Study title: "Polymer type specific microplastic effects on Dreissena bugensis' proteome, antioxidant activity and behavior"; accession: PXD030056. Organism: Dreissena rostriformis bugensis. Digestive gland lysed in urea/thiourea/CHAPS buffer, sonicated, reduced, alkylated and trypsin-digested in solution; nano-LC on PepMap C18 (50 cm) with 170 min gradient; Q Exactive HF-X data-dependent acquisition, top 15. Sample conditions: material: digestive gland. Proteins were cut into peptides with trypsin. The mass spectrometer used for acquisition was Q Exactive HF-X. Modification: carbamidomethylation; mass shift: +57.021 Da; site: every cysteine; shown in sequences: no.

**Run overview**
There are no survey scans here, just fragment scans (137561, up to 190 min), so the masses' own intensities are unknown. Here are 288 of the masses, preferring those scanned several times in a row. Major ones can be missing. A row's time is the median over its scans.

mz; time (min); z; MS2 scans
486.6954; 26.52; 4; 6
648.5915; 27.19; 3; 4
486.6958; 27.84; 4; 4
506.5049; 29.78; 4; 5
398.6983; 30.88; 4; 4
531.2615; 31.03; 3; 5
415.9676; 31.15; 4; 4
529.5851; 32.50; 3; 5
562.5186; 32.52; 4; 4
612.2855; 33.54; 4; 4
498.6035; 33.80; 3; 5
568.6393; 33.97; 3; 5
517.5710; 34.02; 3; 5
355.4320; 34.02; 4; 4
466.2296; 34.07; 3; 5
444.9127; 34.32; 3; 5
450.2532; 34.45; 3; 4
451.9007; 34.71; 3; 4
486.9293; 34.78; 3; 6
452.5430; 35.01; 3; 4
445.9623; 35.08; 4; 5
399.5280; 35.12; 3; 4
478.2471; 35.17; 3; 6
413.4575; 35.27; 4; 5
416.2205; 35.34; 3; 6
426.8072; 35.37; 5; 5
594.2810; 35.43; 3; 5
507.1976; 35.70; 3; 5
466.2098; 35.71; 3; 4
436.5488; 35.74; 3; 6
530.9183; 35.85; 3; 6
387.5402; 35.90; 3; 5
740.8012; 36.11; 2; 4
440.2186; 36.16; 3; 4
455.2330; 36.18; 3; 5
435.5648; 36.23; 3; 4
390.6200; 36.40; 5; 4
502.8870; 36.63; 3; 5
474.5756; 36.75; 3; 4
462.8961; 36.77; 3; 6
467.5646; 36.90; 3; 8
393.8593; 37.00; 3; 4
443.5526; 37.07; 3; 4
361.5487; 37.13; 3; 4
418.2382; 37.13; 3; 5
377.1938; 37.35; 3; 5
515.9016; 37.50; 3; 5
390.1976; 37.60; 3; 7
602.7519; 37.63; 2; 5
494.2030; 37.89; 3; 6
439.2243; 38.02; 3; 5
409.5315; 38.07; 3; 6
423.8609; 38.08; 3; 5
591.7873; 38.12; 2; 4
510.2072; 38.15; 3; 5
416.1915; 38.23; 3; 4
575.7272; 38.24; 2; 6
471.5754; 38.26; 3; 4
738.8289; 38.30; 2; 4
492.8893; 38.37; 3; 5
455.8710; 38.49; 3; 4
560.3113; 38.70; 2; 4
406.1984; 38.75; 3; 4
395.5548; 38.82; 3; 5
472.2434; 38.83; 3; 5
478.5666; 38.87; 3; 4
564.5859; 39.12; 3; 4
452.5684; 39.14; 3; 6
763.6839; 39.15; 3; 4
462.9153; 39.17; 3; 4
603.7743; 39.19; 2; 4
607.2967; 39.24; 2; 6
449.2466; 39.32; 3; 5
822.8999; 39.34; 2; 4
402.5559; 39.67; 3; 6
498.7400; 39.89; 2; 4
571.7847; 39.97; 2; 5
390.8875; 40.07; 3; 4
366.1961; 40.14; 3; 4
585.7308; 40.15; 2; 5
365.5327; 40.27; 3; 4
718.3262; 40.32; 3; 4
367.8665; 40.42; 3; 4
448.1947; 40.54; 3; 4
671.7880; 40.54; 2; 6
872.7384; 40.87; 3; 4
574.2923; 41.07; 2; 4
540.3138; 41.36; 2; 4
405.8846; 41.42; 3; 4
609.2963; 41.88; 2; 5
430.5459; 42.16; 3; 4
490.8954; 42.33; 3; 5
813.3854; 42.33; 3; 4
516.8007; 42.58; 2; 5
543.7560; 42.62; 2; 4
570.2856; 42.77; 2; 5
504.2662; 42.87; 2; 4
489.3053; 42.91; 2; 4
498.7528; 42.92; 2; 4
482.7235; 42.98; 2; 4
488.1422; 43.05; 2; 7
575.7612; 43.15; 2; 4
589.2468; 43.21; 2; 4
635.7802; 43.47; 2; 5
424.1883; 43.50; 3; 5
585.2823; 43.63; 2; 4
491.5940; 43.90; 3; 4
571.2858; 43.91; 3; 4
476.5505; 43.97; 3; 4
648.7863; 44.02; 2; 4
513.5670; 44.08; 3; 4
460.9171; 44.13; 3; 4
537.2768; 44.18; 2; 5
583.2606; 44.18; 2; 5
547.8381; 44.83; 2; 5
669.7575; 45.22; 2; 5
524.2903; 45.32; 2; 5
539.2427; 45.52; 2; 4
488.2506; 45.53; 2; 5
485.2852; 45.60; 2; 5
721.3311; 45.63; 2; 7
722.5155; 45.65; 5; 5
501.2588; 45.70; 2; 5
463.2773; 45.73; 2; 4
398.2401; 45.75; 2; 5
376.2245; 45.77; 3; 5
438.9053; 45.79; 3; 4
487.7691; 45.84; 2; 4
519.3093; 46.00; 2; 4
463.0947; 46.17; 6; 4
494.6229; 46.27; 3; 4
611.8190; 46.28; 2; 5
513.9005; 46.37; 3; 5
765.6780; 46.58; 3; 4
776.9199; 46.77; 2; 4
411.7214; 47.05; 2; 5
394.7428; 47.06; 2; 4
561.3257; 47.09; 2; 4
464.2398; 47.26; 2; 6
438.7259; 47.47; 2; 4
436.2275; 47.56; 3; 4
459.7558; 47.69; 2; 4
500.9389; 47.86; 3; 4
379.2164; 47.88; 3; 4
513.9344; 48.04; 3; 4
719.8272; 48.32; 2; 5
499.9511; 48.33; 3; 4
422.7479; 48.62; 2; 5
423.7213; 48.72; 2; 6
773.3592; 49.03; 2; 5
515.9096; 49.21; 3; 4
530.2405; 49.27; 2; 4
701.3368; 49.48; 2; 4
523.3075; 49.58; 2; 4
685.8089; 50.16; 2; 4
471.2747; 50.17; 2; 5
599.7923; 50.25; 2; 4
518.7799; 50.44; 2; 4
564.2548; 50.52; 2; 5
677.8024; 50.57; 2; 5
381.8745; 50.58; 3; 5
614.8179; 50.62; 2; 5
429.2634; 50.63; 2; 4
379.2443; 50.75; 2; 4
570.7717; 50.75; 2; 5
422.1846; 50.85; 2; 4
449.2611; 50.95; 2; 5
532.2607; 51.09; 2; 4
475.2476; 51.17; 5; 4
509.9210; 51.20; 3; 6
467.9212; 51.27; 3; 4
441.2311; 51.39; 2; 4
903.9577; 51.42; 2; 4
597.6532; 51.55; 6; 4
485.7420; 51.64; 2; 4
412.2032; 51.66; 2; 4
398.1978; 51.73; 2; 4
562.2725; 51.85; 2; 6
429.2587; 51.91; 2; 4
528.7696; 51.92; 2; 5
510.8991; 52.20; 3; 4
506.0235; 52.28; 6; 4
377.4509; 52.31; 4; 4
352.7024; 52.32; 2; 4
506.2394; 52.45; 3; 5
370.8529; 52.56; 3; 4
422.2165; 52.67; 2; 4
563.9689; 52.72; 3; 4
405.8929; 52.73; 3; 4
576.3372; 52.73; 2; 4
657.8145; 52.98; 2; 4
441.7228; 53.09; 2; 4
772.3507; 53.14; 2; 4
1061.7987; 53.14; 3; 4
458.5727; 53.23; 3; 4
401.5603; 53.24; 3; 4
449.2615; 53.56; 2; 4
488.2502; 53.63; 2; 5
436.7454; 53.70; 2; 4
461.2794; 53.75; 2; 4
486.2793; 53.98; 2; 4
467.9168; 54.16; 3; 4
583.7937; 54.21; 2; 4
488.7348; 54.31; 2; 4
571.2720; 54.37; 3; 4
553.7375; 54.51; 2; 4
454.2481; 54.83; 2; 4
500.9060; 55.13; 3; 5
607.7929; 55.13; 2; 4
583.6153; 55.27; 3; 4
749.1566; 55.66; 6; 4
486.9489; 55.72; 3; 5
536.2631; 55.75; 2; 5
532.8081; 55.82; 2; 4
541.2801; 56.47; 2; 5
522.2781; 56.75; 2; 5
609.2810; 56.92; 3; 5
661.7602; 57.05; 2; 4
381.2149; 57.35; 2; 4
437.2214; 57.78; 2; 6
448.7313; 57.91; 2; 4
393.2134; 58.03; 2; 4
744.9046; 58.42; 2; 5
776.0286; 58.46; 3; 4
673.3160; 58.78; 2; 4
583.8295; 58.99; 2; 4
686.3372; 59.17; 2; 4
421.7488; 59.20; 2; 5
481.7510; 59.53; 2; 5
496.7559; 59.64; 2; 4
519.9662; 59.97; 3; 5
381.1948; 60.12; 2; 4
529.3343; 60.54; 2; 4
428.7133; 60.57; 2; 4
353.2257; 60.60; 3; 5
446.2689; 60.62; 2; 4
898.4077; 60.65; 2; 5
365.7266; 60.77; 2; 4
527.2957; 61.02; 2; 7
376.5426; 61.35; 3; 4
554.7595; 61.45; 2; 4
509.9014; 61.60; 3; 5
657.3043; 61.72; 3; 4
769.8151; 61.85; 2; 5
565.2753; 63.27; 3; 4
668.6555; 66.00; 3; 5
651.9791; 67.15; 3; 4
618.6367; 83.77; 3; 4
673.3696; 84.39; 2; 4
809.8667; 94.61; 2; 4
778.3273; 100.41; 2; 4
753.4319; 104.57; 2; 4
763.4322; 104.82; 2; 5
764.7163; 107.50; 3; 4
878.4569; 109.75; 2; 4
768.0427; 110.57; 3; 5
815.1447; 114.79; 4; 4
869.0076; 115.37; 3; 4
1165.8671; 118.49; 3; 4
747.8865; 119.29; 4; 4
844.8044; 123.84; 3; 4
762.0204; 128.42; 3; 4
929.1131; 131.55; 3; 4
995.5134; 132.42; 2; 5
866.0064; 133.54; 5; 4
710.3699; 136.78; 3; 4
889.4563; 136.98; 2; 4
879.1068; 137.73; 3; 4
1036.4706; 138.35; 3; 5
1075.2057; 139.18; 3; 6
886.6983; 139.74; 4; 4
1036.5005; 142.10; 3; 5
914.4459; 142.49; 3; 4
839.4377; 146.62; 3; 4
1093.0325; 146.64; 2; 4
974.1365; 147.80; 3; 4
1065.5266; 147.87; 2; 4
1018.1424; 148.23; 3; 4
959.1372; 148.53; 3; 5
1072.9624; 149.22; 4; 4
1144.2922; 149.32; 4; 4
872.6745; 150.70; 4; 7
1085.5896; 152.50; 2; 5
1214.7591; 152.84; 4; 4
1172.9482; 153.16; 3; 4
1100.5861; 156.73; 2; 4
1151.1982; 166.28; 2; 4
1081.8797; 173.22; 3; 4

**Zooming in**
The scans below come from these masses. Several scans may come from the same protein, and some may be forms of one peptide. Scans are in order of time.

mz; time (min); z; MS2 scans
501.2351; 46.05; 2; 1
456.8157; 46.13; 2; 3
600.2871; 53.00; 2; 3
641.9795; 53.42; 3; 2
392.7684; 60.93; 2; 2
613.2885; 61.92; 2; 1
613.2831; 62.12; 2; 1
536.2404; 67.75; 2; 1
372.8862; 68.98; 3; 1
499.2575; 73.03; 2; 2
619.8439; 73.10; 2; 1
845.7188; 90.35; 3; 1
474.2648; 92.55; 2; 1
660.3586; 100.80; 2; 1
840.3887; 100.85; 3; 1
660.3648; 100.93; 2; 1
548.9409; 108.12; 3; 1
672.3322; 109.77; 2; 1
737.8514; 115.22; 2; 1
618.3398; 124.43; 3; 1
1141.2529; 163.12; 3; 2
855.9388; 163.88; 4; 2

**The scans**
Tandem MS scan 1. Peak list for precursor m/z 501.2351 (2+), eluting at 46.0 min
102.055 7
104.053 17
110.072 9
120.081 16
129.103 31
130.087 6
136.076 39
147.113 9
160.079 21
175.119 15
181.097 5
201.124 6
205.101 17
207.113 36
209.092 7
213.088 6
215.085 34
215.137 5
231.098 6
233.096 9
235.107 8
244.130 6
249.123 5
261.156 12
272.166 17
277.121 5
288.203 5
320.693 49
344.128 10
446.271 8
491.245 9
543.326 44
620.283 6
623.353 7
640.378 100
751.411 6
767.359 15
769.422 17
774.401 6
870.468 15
First choice: AYFETENK
Estimated confidence: 90%
From: Tr-type G domain-containing protein (DPMN_181602, A0A9D4DE13, Dreissena polymorpha)
Labelled peaks: 102.055 E immonium | 120.081 F immonium | 129.103 y1-H2O | 130.087 y1-NH3 | 136.076 Y immonium | 147.113 y1 | 207.113 a2 | 235.107 b2 | 244.130 y2-NH3 | 261.156 y2 | 491.245 y4 | 620.283 y5 | 767.359 y6

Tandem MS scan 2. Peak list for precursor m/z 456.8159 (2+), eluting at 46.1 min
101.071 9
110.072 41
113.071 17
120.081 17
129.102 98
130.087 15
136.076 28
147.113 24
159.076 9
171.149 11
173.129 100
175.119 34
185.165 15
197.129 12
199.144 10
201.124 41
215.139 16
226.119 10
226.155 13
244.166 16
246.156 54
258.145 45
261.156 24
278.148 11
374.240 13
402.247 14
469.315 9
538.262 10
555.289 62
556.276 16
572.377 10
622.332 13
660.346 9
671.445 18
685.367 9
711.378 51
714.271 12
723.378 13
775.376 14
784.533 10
First choice: KLVVVINK
Estimated confidence: 90%
From: Tr-type G domain-containing protein (DPMN_181602, A0A9D4DE13, Dreissena polymorpha)
Labelled peaks: 129.102 y1-H2O | 130.087 y1-NH3 | 147.113 y1 | 261.156 y2 | 374.240 y3 | 572.377 y5 | 671.445 y6 | 784.533 y7

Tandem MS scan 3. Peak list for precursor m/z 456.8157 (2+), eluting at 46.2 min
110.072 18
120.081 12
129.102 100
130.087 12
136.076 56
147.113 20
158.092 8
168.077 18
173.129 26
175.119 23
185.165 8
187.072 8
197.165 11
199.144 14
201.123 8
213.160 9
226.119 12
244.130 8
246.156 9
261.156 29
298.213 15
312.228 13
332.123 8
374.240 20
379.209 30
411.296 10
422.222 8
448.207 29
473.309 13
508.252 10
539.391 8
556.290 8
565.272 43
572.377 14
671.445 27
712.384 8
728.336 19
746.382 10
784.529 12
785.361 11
The same precursor as scan 2 and at about the same time. Shared peaks include that scan's y1, y2, y3, y5, y6 and y7.
First choice: KLVVVINK
Estimated confidence: 99%
From: Tr-type G domain-containing protein (DPMN_181602, A0A9D4DE13, Dreissena polymorpha)
Labelled peaks: 129.102 y1-H2O | 130.087 y1-NH3 | 147.113 y1 | 244.130 y2-NH3 | 261.156 y2 | 298.213 int. VVV | 312.228 int. LVV | 374.240 y3 | 411.296 int. LVVV | 473.309 y4 | 539.391 b5 | 572.377 y5 | 671.445 y6 | 784.529 y7

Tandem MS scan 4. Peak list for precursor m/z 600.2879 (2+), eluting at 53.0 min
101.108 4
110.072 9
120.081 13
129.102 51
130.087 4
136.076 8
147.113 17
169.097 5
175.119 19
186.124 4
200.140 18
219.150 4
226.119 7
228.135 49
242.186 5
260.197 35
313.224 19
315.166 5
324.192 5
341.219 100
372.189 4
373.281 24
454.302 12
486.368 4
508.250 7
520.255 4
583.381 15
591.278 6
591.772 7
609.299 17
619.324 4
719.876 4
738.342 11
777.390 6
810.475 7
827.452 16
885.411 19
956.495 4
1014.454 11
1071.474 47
First choice: KGEFETGFER
Estimated confidence: 99%
From: Tr-type G domain-containing protein (DPMN_181602, A0A9D4DE13, Dreissena polymorpha)
Labelled peaks: 101.108 a1 | 120.081 F immonium | 169.097 b2-NH3 | 175.119 y1 | 186.124 b2 | 315.166 b3 | 508.250 y4 | 591.278 b5 | 591.772 p-NH3(2+) | 609.299 y5 | 738.342 y6 | 885.411 y7 | 1014.454 y8 | 1071.474 y9

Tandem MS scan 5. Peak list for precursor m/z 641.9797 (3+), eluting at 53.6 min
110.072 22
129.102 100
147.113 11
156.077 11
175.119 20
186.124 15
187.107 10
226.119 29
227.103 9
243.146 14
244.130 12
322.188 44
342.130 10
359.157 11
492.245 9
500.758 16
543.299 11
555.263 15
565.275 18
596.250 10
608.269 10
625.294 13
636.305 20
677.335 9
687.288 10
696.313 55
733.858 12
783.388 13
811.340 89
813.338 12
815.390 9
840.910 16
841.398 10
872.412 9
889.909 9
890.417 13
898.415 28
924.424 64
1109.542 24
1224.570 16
First choice: no confident match

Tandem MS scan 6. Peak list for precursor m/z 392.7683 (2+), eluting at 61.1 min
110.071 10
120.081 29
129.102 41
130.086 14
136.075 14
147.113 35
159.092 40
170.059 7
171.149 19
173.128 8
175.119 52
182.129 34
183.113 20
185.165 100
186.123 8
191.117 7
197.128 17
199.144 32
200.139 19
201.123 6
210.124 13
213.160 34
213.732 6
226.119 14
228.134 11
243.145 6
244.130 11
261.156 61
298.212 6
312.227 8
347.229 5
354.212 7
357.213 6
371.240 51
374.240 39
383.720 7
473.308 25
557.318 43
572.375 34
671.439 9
Relative to scan 3, this peptide measures about 128.09 Da lighter. Shared peaks include that scan's y1, y2, y3, y4, y5 and y6.
First choice: LVVVINK
Estimated confidence: 99%
From: Tr-type G domain-containing protein (DPMN_181602, A0A9D4DE13, Dreissena polymorpha)
Labelled peaks: 129.102 y1-H2O | 130.086 y1-NH3 | 147.113 y1 | 171.149 int. VV-CO | 185.165 a2 | 199.144 int. VV | 200.139 int. IN-CO | 213.160 b2 | 228.134 int. IN | 243.145 y2-H2O | 244.130 y2-NH3 | 261.156 y2 | 298.212 int. VVV | 312.227 b3 | 357.213 y3-NH3 | 374.240 y3 | 473.308 y4 | 572.375 y5 | 671.439 y6

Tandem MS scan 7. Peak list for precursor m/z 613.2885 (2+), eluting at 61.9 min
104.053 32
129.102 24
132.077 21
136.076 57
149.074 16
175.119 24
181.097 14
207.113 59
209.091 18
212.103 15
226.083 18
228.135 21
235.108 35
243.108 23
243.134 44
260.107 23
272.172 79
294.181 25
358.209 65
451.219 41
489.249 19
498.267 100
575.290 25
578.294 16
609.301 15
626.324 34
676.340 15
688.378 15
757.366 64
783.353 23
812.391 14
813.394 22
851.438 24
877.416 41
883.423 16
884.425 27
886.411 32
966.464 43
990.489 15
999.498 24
First choice: NQTVYMMPNK
Estimated confidence: 90%
From: Tr-type G domain-containing protein (DPMN_181602, A0A9D4DE13, Dreissena polymorpha)
Labelled peaks: 104.053 M immonium | 129.102 y1-H2O | 136.076 Y immonium | 226.083 b2-NH3 | 243.108 b2 | 358.209 y3 | 489.249 y4 | 783.353 y6

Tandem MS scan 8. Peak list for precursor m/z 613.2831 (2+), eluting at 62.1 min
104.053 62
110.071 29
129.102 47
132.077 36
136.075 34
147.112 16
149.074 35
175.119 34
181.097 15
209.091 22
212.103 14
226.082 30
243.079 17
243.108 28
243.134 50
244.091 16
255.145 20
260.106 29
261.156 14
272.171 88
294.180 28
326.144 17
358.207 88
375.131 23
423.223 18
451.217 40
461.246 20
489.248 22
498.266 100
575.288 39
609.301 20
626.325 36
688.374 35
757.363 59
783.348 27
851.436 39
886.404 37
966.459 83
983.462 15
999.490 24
The same precursor as scan 7 and at about the same time. Shared peaks include scan 7's b2, y3, y4 and y6.
First choice: NQTVYMMPNK
Estimated confidence: 90%
From: Tr-type G domain-containing protein (DPMN_181602, A0A9D4DE13, Dreissena polymorpha)
Labelled peaks: 104.053 M immonium | 129.102 y1-H2O | 136.075 Y immonium | 147.112 y1 | 226.082 b2-NH3 | 243.108 b2 | 261.156 y2 | 326.144 b3-H2O | 358.207 y3 | 489.248 y4 | 783.348 y6 | 983.462 y8

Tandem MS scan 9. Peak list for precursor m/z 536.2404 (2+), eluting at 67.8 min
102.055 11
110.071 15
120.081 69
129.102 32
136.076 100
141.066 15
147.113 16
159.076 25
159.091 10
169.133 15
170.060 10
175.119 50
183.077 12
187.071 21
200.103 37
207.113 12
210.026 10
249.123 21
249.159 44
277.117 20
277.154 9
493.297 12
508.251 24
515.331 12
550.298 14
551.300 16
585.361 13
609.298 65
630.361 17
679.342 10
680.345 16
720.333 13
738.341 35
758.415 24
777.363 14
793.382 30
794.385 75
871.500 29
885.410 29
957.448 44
Against scan 4, the neutral mass is about 128.10 Da lighter. The peaks in common include scan 4's y1, y4, y5, y6 and y7. Shifted by that mass: that scan's b3 to 187.071 (b2 here).
First choice: GEFETGFER
Estimated confidence: 99%
From: Tr-type G domain-containing protein (DPMN_181602, A0A9D4DE13, Dreissena polymorpha)
Labelled peaks: 102.055 E immonium | 120.081 F immonium | 159.076 a2 | 175.119 y1 | 187.071 b2 | 508.251 y4 | 609.298 y5 | 720.333 y6-H2O | 738.341 y6 | 885.410 y7

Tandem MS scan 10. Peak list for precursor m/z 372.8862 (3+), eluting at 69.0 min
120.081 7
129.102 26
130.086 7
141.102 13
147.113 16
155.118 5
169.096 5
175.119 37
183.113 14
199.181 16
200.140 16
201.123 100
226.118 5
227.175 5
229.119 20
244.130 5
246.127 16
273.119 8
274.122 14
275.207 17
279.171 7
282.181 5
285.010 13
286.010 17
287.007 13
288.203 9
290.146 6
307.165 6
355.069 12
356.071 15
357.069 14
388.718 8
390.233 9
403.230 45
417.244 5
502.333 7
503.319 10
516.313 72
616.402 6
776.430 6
First choice: NLICIIDKK
Estimated confidence: 90%
From: Tr-type G domain-containing protein (DPMN_181602, A0A9D4DE13, Dreissena polymorpha)
Labelled peaks: 129.102 y1-H2O | 130.086 y1-NH3 | 147.113 y1 | 200.140 a2 | 275.207 y2 | 388.718 y6(2+) | 390.233 y3 | 503.319 y4 | 616.402 y5 | 776.430 y6

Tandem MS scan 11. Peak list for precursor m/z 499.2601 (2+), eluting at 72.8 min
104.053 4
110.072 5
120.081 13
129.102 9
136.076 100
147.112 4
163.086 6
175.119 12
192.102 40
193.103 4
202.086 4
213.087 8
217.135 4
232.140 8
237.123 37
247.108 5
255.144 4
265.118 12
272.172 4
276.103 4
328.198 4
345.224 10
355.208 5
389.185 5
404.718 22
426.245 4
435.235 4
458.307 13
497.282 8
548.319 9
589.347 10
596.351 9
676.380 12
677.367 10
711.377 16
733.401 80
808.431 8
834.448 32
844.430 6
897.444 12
First choice: no peptide assigned

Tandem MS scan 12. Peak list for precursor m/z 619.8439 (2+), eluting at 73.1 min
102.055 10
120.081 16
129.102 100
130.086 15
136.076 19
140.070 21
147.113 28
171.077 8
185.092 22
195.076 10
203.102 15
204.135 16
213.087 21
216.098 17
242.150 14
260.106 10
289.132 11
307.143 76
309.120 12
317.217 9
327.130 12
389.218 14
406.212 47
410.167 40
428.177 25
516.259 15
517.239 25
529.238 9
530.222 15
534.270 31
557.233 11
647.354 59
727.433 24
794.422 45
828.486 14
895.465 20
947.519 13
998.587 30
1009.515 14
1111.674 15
First choice: YKDMGTILIGK
Estimated confidence: 90%
From: Tr-type G domain-containing protein (DPMN_181602, A0A9D4DE13, Dreissena polymorpha)
Labelled peaks: 129.102 y1-H2O | 130.086 y1-NH3 | 136.076 Y immonium | 147.113 y1 | 204.135 y2 | 317.217 y3 | 947.519 y9

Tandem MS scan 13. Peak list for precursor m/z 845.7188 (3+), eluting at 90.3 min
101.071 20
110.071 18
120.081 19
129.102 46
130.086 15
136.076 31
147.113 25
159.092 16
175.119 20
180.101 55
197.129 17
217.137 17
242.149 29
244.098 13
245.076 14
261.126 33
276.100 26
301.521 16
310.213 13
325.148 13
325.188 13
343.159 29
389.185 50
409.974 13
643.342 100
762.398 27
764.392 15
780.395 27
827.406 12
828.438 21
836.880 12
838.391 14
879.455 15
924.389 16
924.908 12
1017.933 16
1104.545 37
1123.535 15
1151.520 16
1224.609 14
First choice: IM[Oxidation]QLWSYDEETDEVHPGENVK
Estimated confidence: 90%
From: Tr-type G domain-containing protein (DPMN_181602, A0A9D4DE13, Dreissena polymorpha)
Labelled peaks: 101.071 Q immonium | 110.071 H immonium | 129.102 y1-H2O | 130.086 y1-NH3 | 136.076 Y immonium | 147.113 y1 | 159.092 W immonium | 197.129 b2-CH4SO | 242.149 int. QL | 245.076 int. DE | 261.126 b2 | 276.100 int. M[Oxidation]Q | 325.148 int. ENV-H2O | 325.188 b3-CH4SO | 343.159 int. ENV | 389.185 b3 | 643.342 y6 | 762.398 y7-H2O | 780.395 y7 | 879.455 y8 | 924.389 y16(2+) | 1123.535 y10

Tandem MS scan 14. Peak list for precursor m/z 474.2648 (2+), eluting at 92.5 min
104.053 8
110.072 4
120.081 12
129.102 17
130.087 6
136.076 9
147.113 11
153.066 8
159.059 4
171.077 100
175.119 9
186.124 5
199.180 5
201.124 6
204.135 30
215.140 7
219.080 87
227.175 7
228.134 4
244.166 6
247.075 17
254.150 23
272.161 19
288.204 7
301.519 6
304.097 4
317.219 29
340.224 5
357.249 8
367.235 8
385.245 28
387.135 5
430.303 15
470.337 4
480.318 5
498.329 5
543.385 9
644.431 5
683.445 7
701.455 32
Against scan 12, this peptide measures about 291.16 Da lighter. Recurring here: scan 12's y1, y2 and y3.
First choice: DMGTILIGK
Estimated confidence: 99%
From: Tr-type G domain-containing protein (DPMN_181602, A0A9D4DE13, Dreissena polymorpha)
Labelled peaks: 104.053 M immonium | 129.102 y1-H2O | 130.087 y1-NH3 | 147.113 y1 | 186.124 y2-H2O | 199.180 int. IL-CO | 204.135 y2 | 215.140 int. TI | 219.080 a2 | 227.175 int. IL | 247.075 b2 | 254.150 int. GTI-H2O | 272.161 int. GTI | 304.097 b3 | 317.219 y3 | 385.245 int. GTIL | 387.135 b4-H2O | 430.303 y4 | 543.385 y5 | 644.431 y6 | 683.445 y7-H2O | 701.455 y7

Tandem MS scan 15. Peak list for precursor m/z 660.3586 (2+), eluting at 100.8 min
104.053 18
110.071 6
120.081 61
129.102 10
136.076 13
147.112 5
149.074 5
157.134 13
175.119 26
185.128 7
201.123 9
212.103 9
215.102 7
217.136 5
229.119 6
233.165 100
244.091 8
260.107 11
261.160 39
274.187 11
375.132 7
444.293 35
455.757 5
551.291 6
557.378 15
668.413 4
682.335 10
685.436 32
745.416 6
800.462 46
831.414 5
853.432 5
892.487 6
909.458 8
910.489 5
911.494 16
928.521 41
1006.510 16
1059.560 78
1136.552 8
First choice: FIMQDQIGIVR
Estimated confidence: 99%
From: Tr-type G domain-containing protein (DPMN_181602, A0A9D4DE13, Dreissena polymorpha)
Labelled peaks: 104.053 M immonium | 120.081 F immonium | 175.119 y1 | 233.165 a2 | 244.091 int. QD | 260.107 int. MQ | 261.160 b2 | 274.187 y2 | 375.132 int. MQD | 444.293 y4 | 455.757 y8-H2O(2+) | 557.378 y5 | 668.413 y6-NH3 | 685.436 y6 | 800.462 y7 | 911.494 y8-NH3 | 928.521 y8 | 1059.560 y9

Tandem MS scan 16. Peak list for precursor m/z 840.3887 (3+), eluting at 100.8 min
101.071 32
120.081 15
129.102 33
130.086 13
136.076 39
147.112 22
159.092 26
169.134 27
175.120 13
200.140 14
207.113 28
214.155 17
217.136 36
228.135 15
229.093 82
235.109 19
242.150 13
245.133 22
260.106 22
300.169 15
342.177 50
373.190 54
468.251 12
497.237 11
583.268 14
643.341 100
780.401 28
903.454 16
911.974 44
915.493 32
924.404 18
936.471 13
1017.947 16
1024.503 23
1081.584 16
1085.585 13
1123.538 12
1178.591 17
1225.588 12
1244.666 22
Relative to scan 13, the neutral mass is about 15.99 Da lighter. The peaks in common include that scan's y1, y6, y7, y10 and y16(2+). Shifted by that mass: scan 13's b2 to 245.133, b3 to 373.190.
First choice: IMQLWSYDEETDEVHPGENVK
Estimated confidence: 90%
From: Tr-type G domain-containing protein (DPMN_181602, A0A9D4DE13, Dreissena polymorpha)
Labelled peaks: 101.071 Q immonium | 129.102 y1-H2O | 130.086 y1-NH3 | 136.076 Y immonium | 147.112 y1 | 159.092 W immonium | 217.136 a2 | 245.133 b2 | 373.190 b3 | 497.237 int. PGENV | 643.341 y6 | 780.401 y7 | 924.404 y16(2+) | 1123.538 y10

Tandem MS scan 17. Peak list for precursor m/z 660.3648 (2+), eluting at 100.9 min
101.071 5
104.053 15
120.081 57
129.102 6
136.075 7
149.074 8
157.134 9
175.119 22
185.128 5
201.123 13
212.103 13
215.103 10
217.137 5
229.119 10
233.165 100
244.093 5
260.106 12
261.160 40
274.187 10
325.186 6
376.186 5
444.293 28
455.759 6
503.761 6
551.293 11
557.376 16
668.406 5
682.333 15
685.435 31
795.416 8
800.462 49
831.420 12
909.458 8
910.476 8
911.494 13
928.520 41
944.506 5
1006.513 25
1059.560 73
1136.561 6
Same precursor as scan 15 and at about the same time. Shared peaks include that scan's y1, y2, y4, y5, y6, y7, y8 and y9.
First choice: FIMQDQIGIVR
Estimated confidence: 90%
From: Tr-type G domain-containing protein (DPMN_181602, A0A9D4DE13, Dreissena polymorpha)
Labelled peaks: 101.071 Q immonium | 104.053 M immonium | 120.081 F immonium | 175.119 y1 | 233.165 a2 | 244.093 int. QD | 260.106 int. MQ | 261.160 b2 | 274.187 y2 | 444.293 y4 | 455.759 y8-H2O(2+) | 557.376 y5 | 668.406 y6-NH3 | 685.435 y6 | 800.462 y7 | 911.494 y8-NH3 | 928.520 y8 | 1059.560 y9

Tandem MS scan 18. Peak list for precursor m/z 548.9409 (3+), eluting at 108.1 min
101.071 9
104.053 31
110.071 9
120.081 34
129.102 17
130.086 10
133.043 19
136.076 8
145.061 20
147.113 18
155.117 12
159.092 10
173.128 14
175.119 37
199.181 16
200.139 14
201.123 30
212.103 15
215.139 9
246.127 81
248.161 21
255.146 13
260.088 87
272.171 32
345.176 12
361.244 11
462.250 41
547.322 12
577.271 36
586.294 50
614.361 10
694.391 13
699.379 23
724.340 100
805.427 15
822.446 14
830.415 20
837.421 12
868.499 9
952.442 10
First choice: LINPNMMMLGQEPR as its M+1 isotope
Estimated confidence: 90%
From: MPN domain-containing protein (DPMN_072642, A0A9D4BXN7, Dreissena polymorpha)
Labelled peaks: 101.071 Q immonium | 104.053 M immonium | 175.119 y1 | 199.181 a2 | 255.146 y2-NH3 | 272.171 y2 | 586.294 y5 | 699.379 y6 | 830.415 y7

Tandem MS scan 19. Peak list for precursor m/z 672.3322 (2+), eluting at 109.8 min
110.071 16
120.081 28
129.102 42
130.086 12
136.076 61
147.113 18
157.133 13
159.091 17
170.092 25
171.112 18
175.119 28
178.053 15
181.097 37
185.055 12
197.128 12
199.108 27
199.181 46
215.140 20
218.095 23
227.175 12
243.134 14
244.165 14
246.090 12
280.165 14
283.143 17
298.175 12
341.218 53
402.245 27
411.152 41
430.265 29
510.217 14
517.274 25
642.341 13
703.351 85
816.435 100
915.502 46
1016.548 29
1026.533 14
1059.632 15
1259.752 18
First choice: DDPTVLWDQVR
Estimated confidence: 99%
From: Tr-type G domain-containing protein (DPMN_181602, A0A9D4DE13, Dreissena polymorpha)
Labelled peaks: 159.091 W immonium | 175.119 y1 | 280.165 int. PTV-H2O | 298.175 int. PTV | 402.245 y3 | 411.152 b4-H2O | 510.217 b5-H2O | 517.274 y4 | 703.351 y5 | 816.435 y6 | 915.502 y7 | 1016.548 y8

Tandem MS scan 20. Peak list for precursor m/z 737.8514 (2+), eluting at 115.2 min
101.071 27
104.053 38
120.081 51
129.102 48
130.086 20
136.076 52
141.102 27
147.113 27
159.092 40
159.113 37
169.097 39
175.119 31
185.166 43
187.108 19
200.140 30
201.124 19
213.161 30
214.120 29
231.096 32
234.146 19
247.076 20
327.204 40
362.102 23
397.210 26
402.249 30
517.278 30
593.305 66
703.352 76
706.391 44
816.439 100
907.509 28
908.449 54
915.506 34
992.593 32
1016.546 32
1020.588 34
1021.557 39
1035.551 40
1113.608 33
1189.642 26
Against scan 19, the neutral mass is about 131.04 Da heavier. Recurring here: scan 19's y1, y3, y4, y5, y6, y7 and y8.
First choice: MDDPTVLWDQVR
Estimated confidence: 99%
From: Tr-type G domain-containing protein (DPMN_181602, A0A9D4DE13, Dreissena polymorpha)
Labelled peaks: 101.071 Q immonium | 104.053 M immonium | 159.092 W immonium | 175.119 y1 | 247.076 b2 | 362.102 b3 | 402.249 y3 | 517.278 y4 | 703.352 y5 | 816.439 y6 | 915.506 y7 | 1016.546 y8 | 1113.608 y9

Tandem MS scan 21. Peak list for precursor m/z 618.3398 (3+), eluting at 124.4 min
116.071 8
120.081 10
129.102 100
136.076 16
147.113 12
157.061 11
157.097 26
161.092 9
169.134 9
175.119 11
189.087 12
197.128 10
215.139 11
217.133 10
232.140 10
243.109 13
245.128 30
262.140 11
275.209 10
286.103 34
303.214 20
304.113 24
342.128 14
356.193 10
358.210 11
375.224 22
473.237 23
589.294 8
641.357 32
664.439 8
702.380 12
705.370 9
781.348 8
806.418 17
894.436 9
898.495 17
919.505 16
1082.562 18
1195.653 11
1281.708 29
First choice: STIGGQILYLTGMVDKR as its M+1 isotope
Estimated confidence: 99%
From: Tr-type G domain-containing protein (DPMN_181602, A0A9D4DE13, Dreissena polymorpha)
Labelled peaks: 136.076 Y immonium | 161.092 a2 | 175.119 y1 | 189.087 b2 | 243.109 int. GGQ | 303.214 y2 | 356.193 int. IGGQ | 705.370 y6 | 806.418 y7 | 919.505 y8 | 1082.562 y9 | 1195.653 y10

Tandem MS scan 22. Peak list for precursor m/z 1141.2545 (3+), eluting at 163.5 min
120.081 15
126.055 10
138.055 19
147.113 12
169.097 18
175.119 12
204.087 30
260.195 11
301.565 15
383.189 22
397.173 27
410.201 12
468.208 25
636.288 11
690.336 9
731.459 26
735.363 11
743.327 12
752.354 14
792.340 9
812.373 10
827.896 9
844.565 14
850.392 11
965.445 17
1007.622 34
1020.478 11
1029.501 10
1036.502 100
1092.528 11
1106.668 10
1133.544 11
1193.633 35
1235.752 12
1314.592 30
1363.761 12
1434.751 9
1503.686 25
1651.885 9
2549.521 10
First choice: LGGGMHGLGQGAPPSDAPAVDTAEQVYISSLALLK as its M+1 isotope
Estimated confidence: 85%
From: MPN domain-containing protein (DPMN_072642, A0A9D4BXN7, Dreissena polymorpha)
Labelled peaks: 147.113 y1 | 169.097 int. AP | 260.195 y2 | 383.189 int. PAVD | 397.173 int. PPSD | 468.208 int. PPSDA | 731.459 y7 | 752.354 b17(2+) | 827.896 b19-NH3(2+) | 844.565 y8 | 965.445 b11 | 1007.622 y9 | 1020.478 b23-H2O(2+) | 1029.501 b23(2+) | 1036.502 b12 | 1106.668 y10 | 1133.544 b13 | 1363.761 y12 | 1434.751 y29(2+) | 1503.686 b17

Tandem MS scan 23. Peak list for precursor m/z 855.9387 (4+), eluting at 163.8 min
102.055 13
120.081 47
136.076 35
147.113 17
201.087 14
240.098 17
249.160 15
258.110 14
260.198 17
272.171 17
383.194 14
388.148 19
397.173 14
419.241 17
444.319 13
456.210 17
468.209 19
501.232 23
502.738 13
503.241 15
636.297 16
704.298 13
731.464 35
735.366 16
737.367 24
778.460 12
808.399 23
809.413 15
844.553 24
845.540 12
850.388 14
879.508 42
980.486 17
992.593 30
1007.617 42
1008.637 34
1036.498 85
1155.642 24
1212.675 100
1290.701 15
First choice: LGGGMHGLGQGAPPSDAPAVDTAEQVYISSLALLK
Estimated confidence: 60%
From: MPN domain-containing protein (DPMN_072642, A0A9D4BXN7, Dreissena polymorpha), if the peptide is right
Labelled peaks: 102.055 E immonium | 136.076 Y immonium | 147.113 y1 | 260.198 y2 | 383.194 int. PAVD | 397.173 int. PPSD | 444.319 y4 | 468.209 int. PPSDA | 731.464 y7 | 844.553 y8 | 1007.617 y9 | 1036.498 b12

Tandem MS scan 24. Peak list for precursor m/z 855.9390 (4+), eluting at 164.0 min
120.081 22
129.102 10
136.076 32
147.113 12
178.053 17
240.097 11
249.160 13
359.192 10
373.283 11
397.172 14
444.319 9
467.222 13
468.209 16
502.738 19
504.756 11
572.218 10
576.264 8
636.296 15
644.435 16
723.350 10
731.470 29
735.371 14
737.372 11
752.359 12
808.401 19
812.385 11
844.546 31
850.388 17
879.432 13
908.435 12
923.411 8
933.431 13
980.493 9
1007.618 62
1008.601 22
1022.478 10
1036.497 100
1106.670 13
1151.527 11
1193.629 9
First choice: LGGGMHGLGQGAPPSDAPAVDTAEQVYISSLALLK
Estimated confidence: 90%
From: MPN domain-containing protein (DPMN_072642, A0A9D4BXN7, Dreissena polymorpha)
Labelled peaks: 129.102 y1-H2O | 136.076 Y immonium | 147.113 y1 | 359.192 int. SSLA | 373.283 y3 | 397.172 int. PPSD | 444.319 y4 | 468.209 int. PPSDA | 644.435 y6 | 723.350 b8 | 731.470 y7 | 752.359 b17(2+) | 844.546 y8 | 908.435 b10 | 1007.618 y9 | 1036.497 b12 | 1106.670 y10

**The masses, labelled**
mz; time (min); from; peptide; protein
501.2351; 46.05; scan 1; AYFETENK; Tr-type G domain-containing protein (A0A9D4DE13)
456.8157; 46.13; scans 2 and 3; KLVVVINK; Tr-type G domain-containing protein (A0A9D4DE13)
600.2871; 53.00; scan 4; KGEFETGFER; Tr-type G domain-containing protein (A0A9D4DE13)
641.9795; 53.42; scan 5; unknown; -
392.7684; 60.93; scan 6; LVVVINK; Tr-type G domain-containing protein (A0A9D4DE13)
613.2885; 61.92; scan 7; NQTVYMMPNK; Tr-type G domain-containing protein (A0A9D4DE13)
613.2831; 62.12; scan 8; NQTVYMMPNK; Tr-type G domain-containing protein (A0A9D4DE13)
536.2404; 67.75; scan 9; GEFETGFER; Tr-type G domain-containing protein (A0A9D4DE13)
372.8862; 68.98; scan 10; NLICIIDKK; Tr-type G domain-containing protein (A0A9D4DE13)
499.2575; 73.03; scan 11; unknown; -
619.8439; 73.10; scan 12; YKDMGTILIGK; Tr-type G domain-containing protein (A0A9D4DE13)
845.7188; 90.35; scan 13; IM[Oxidation]QLWSYDEETDEVHPGENVK; Tr-type G domain-containing protein (A0A9D4DE13)
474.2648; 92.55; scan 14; DMGTILIGK; Tr-type G domain-containing protein (A0A9D4DE13)
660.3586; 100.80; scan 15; FIMQDQIGIVR; Tr-type G domain-containing protein (A0A9D4DE13)
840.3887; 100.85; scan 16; IMQLWSYDEETDEVHPGENVK; Tr-type G domain-containing protein (A0A9D4DE13)
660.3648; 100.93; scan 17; FIMQDQIGIVR; Tr-type G domain-containing protein (A0A9D4DE13)
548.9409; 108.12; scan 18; LINPNMMMLGQEPR as its M+1 isotope; MPN domain-containing protein (A0A9D4BXN7)
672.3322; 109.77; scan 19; DDPTVLWDQVR; Tr-type G domain-containing protein (A0A9D4DE13)
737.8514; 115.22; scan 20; MDDPTVLWDQVR; Tr-type G domain-containing protein (A0A9D4DE13)
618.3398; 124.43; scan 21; STIGGQILYLTGMVDKR as its M+1 isotope; Tr-type G domain-containing protein (A0A9D4DE13)
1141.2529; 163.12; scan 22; LGGGMHGLGQGAPPSDAPAVDTAEQVYISSLALLK as its M+1 isotope; MPN domain-containing protein (A0A9D4BXN7)
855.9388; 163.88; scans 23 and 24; LGGGMHGLGQGAPPSDAPAVDTAEQVYISSLALLK; MPN domain-containing protein (A0A9D4BXN7)

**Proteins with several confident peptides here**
- Scans 1, 2, 3, 4, 6, 7, 8, 9, 10, 12, 13, 14, 15, 16, 17, 19, 20 and 21: 14 peptides of Tr-type G domain-containing protein (DPMN_181602, A0A9D4DE13, Dreissena polymorpha). These scans cover residues 148-164, 205-212, 247-256, 274-293, 372-382, 391-400, 405-425, 489-497 and 506-516 of its 580 residues.
- Scans 18, 22 and 24: 2 peptides of MPN domain-containing protein (DPMN_072642, A0A9D4BXN7, Dreissena polymorpha). These scans cover residues 7-41 and 229-242 of its 275 residues. Scan 23 may belong here too.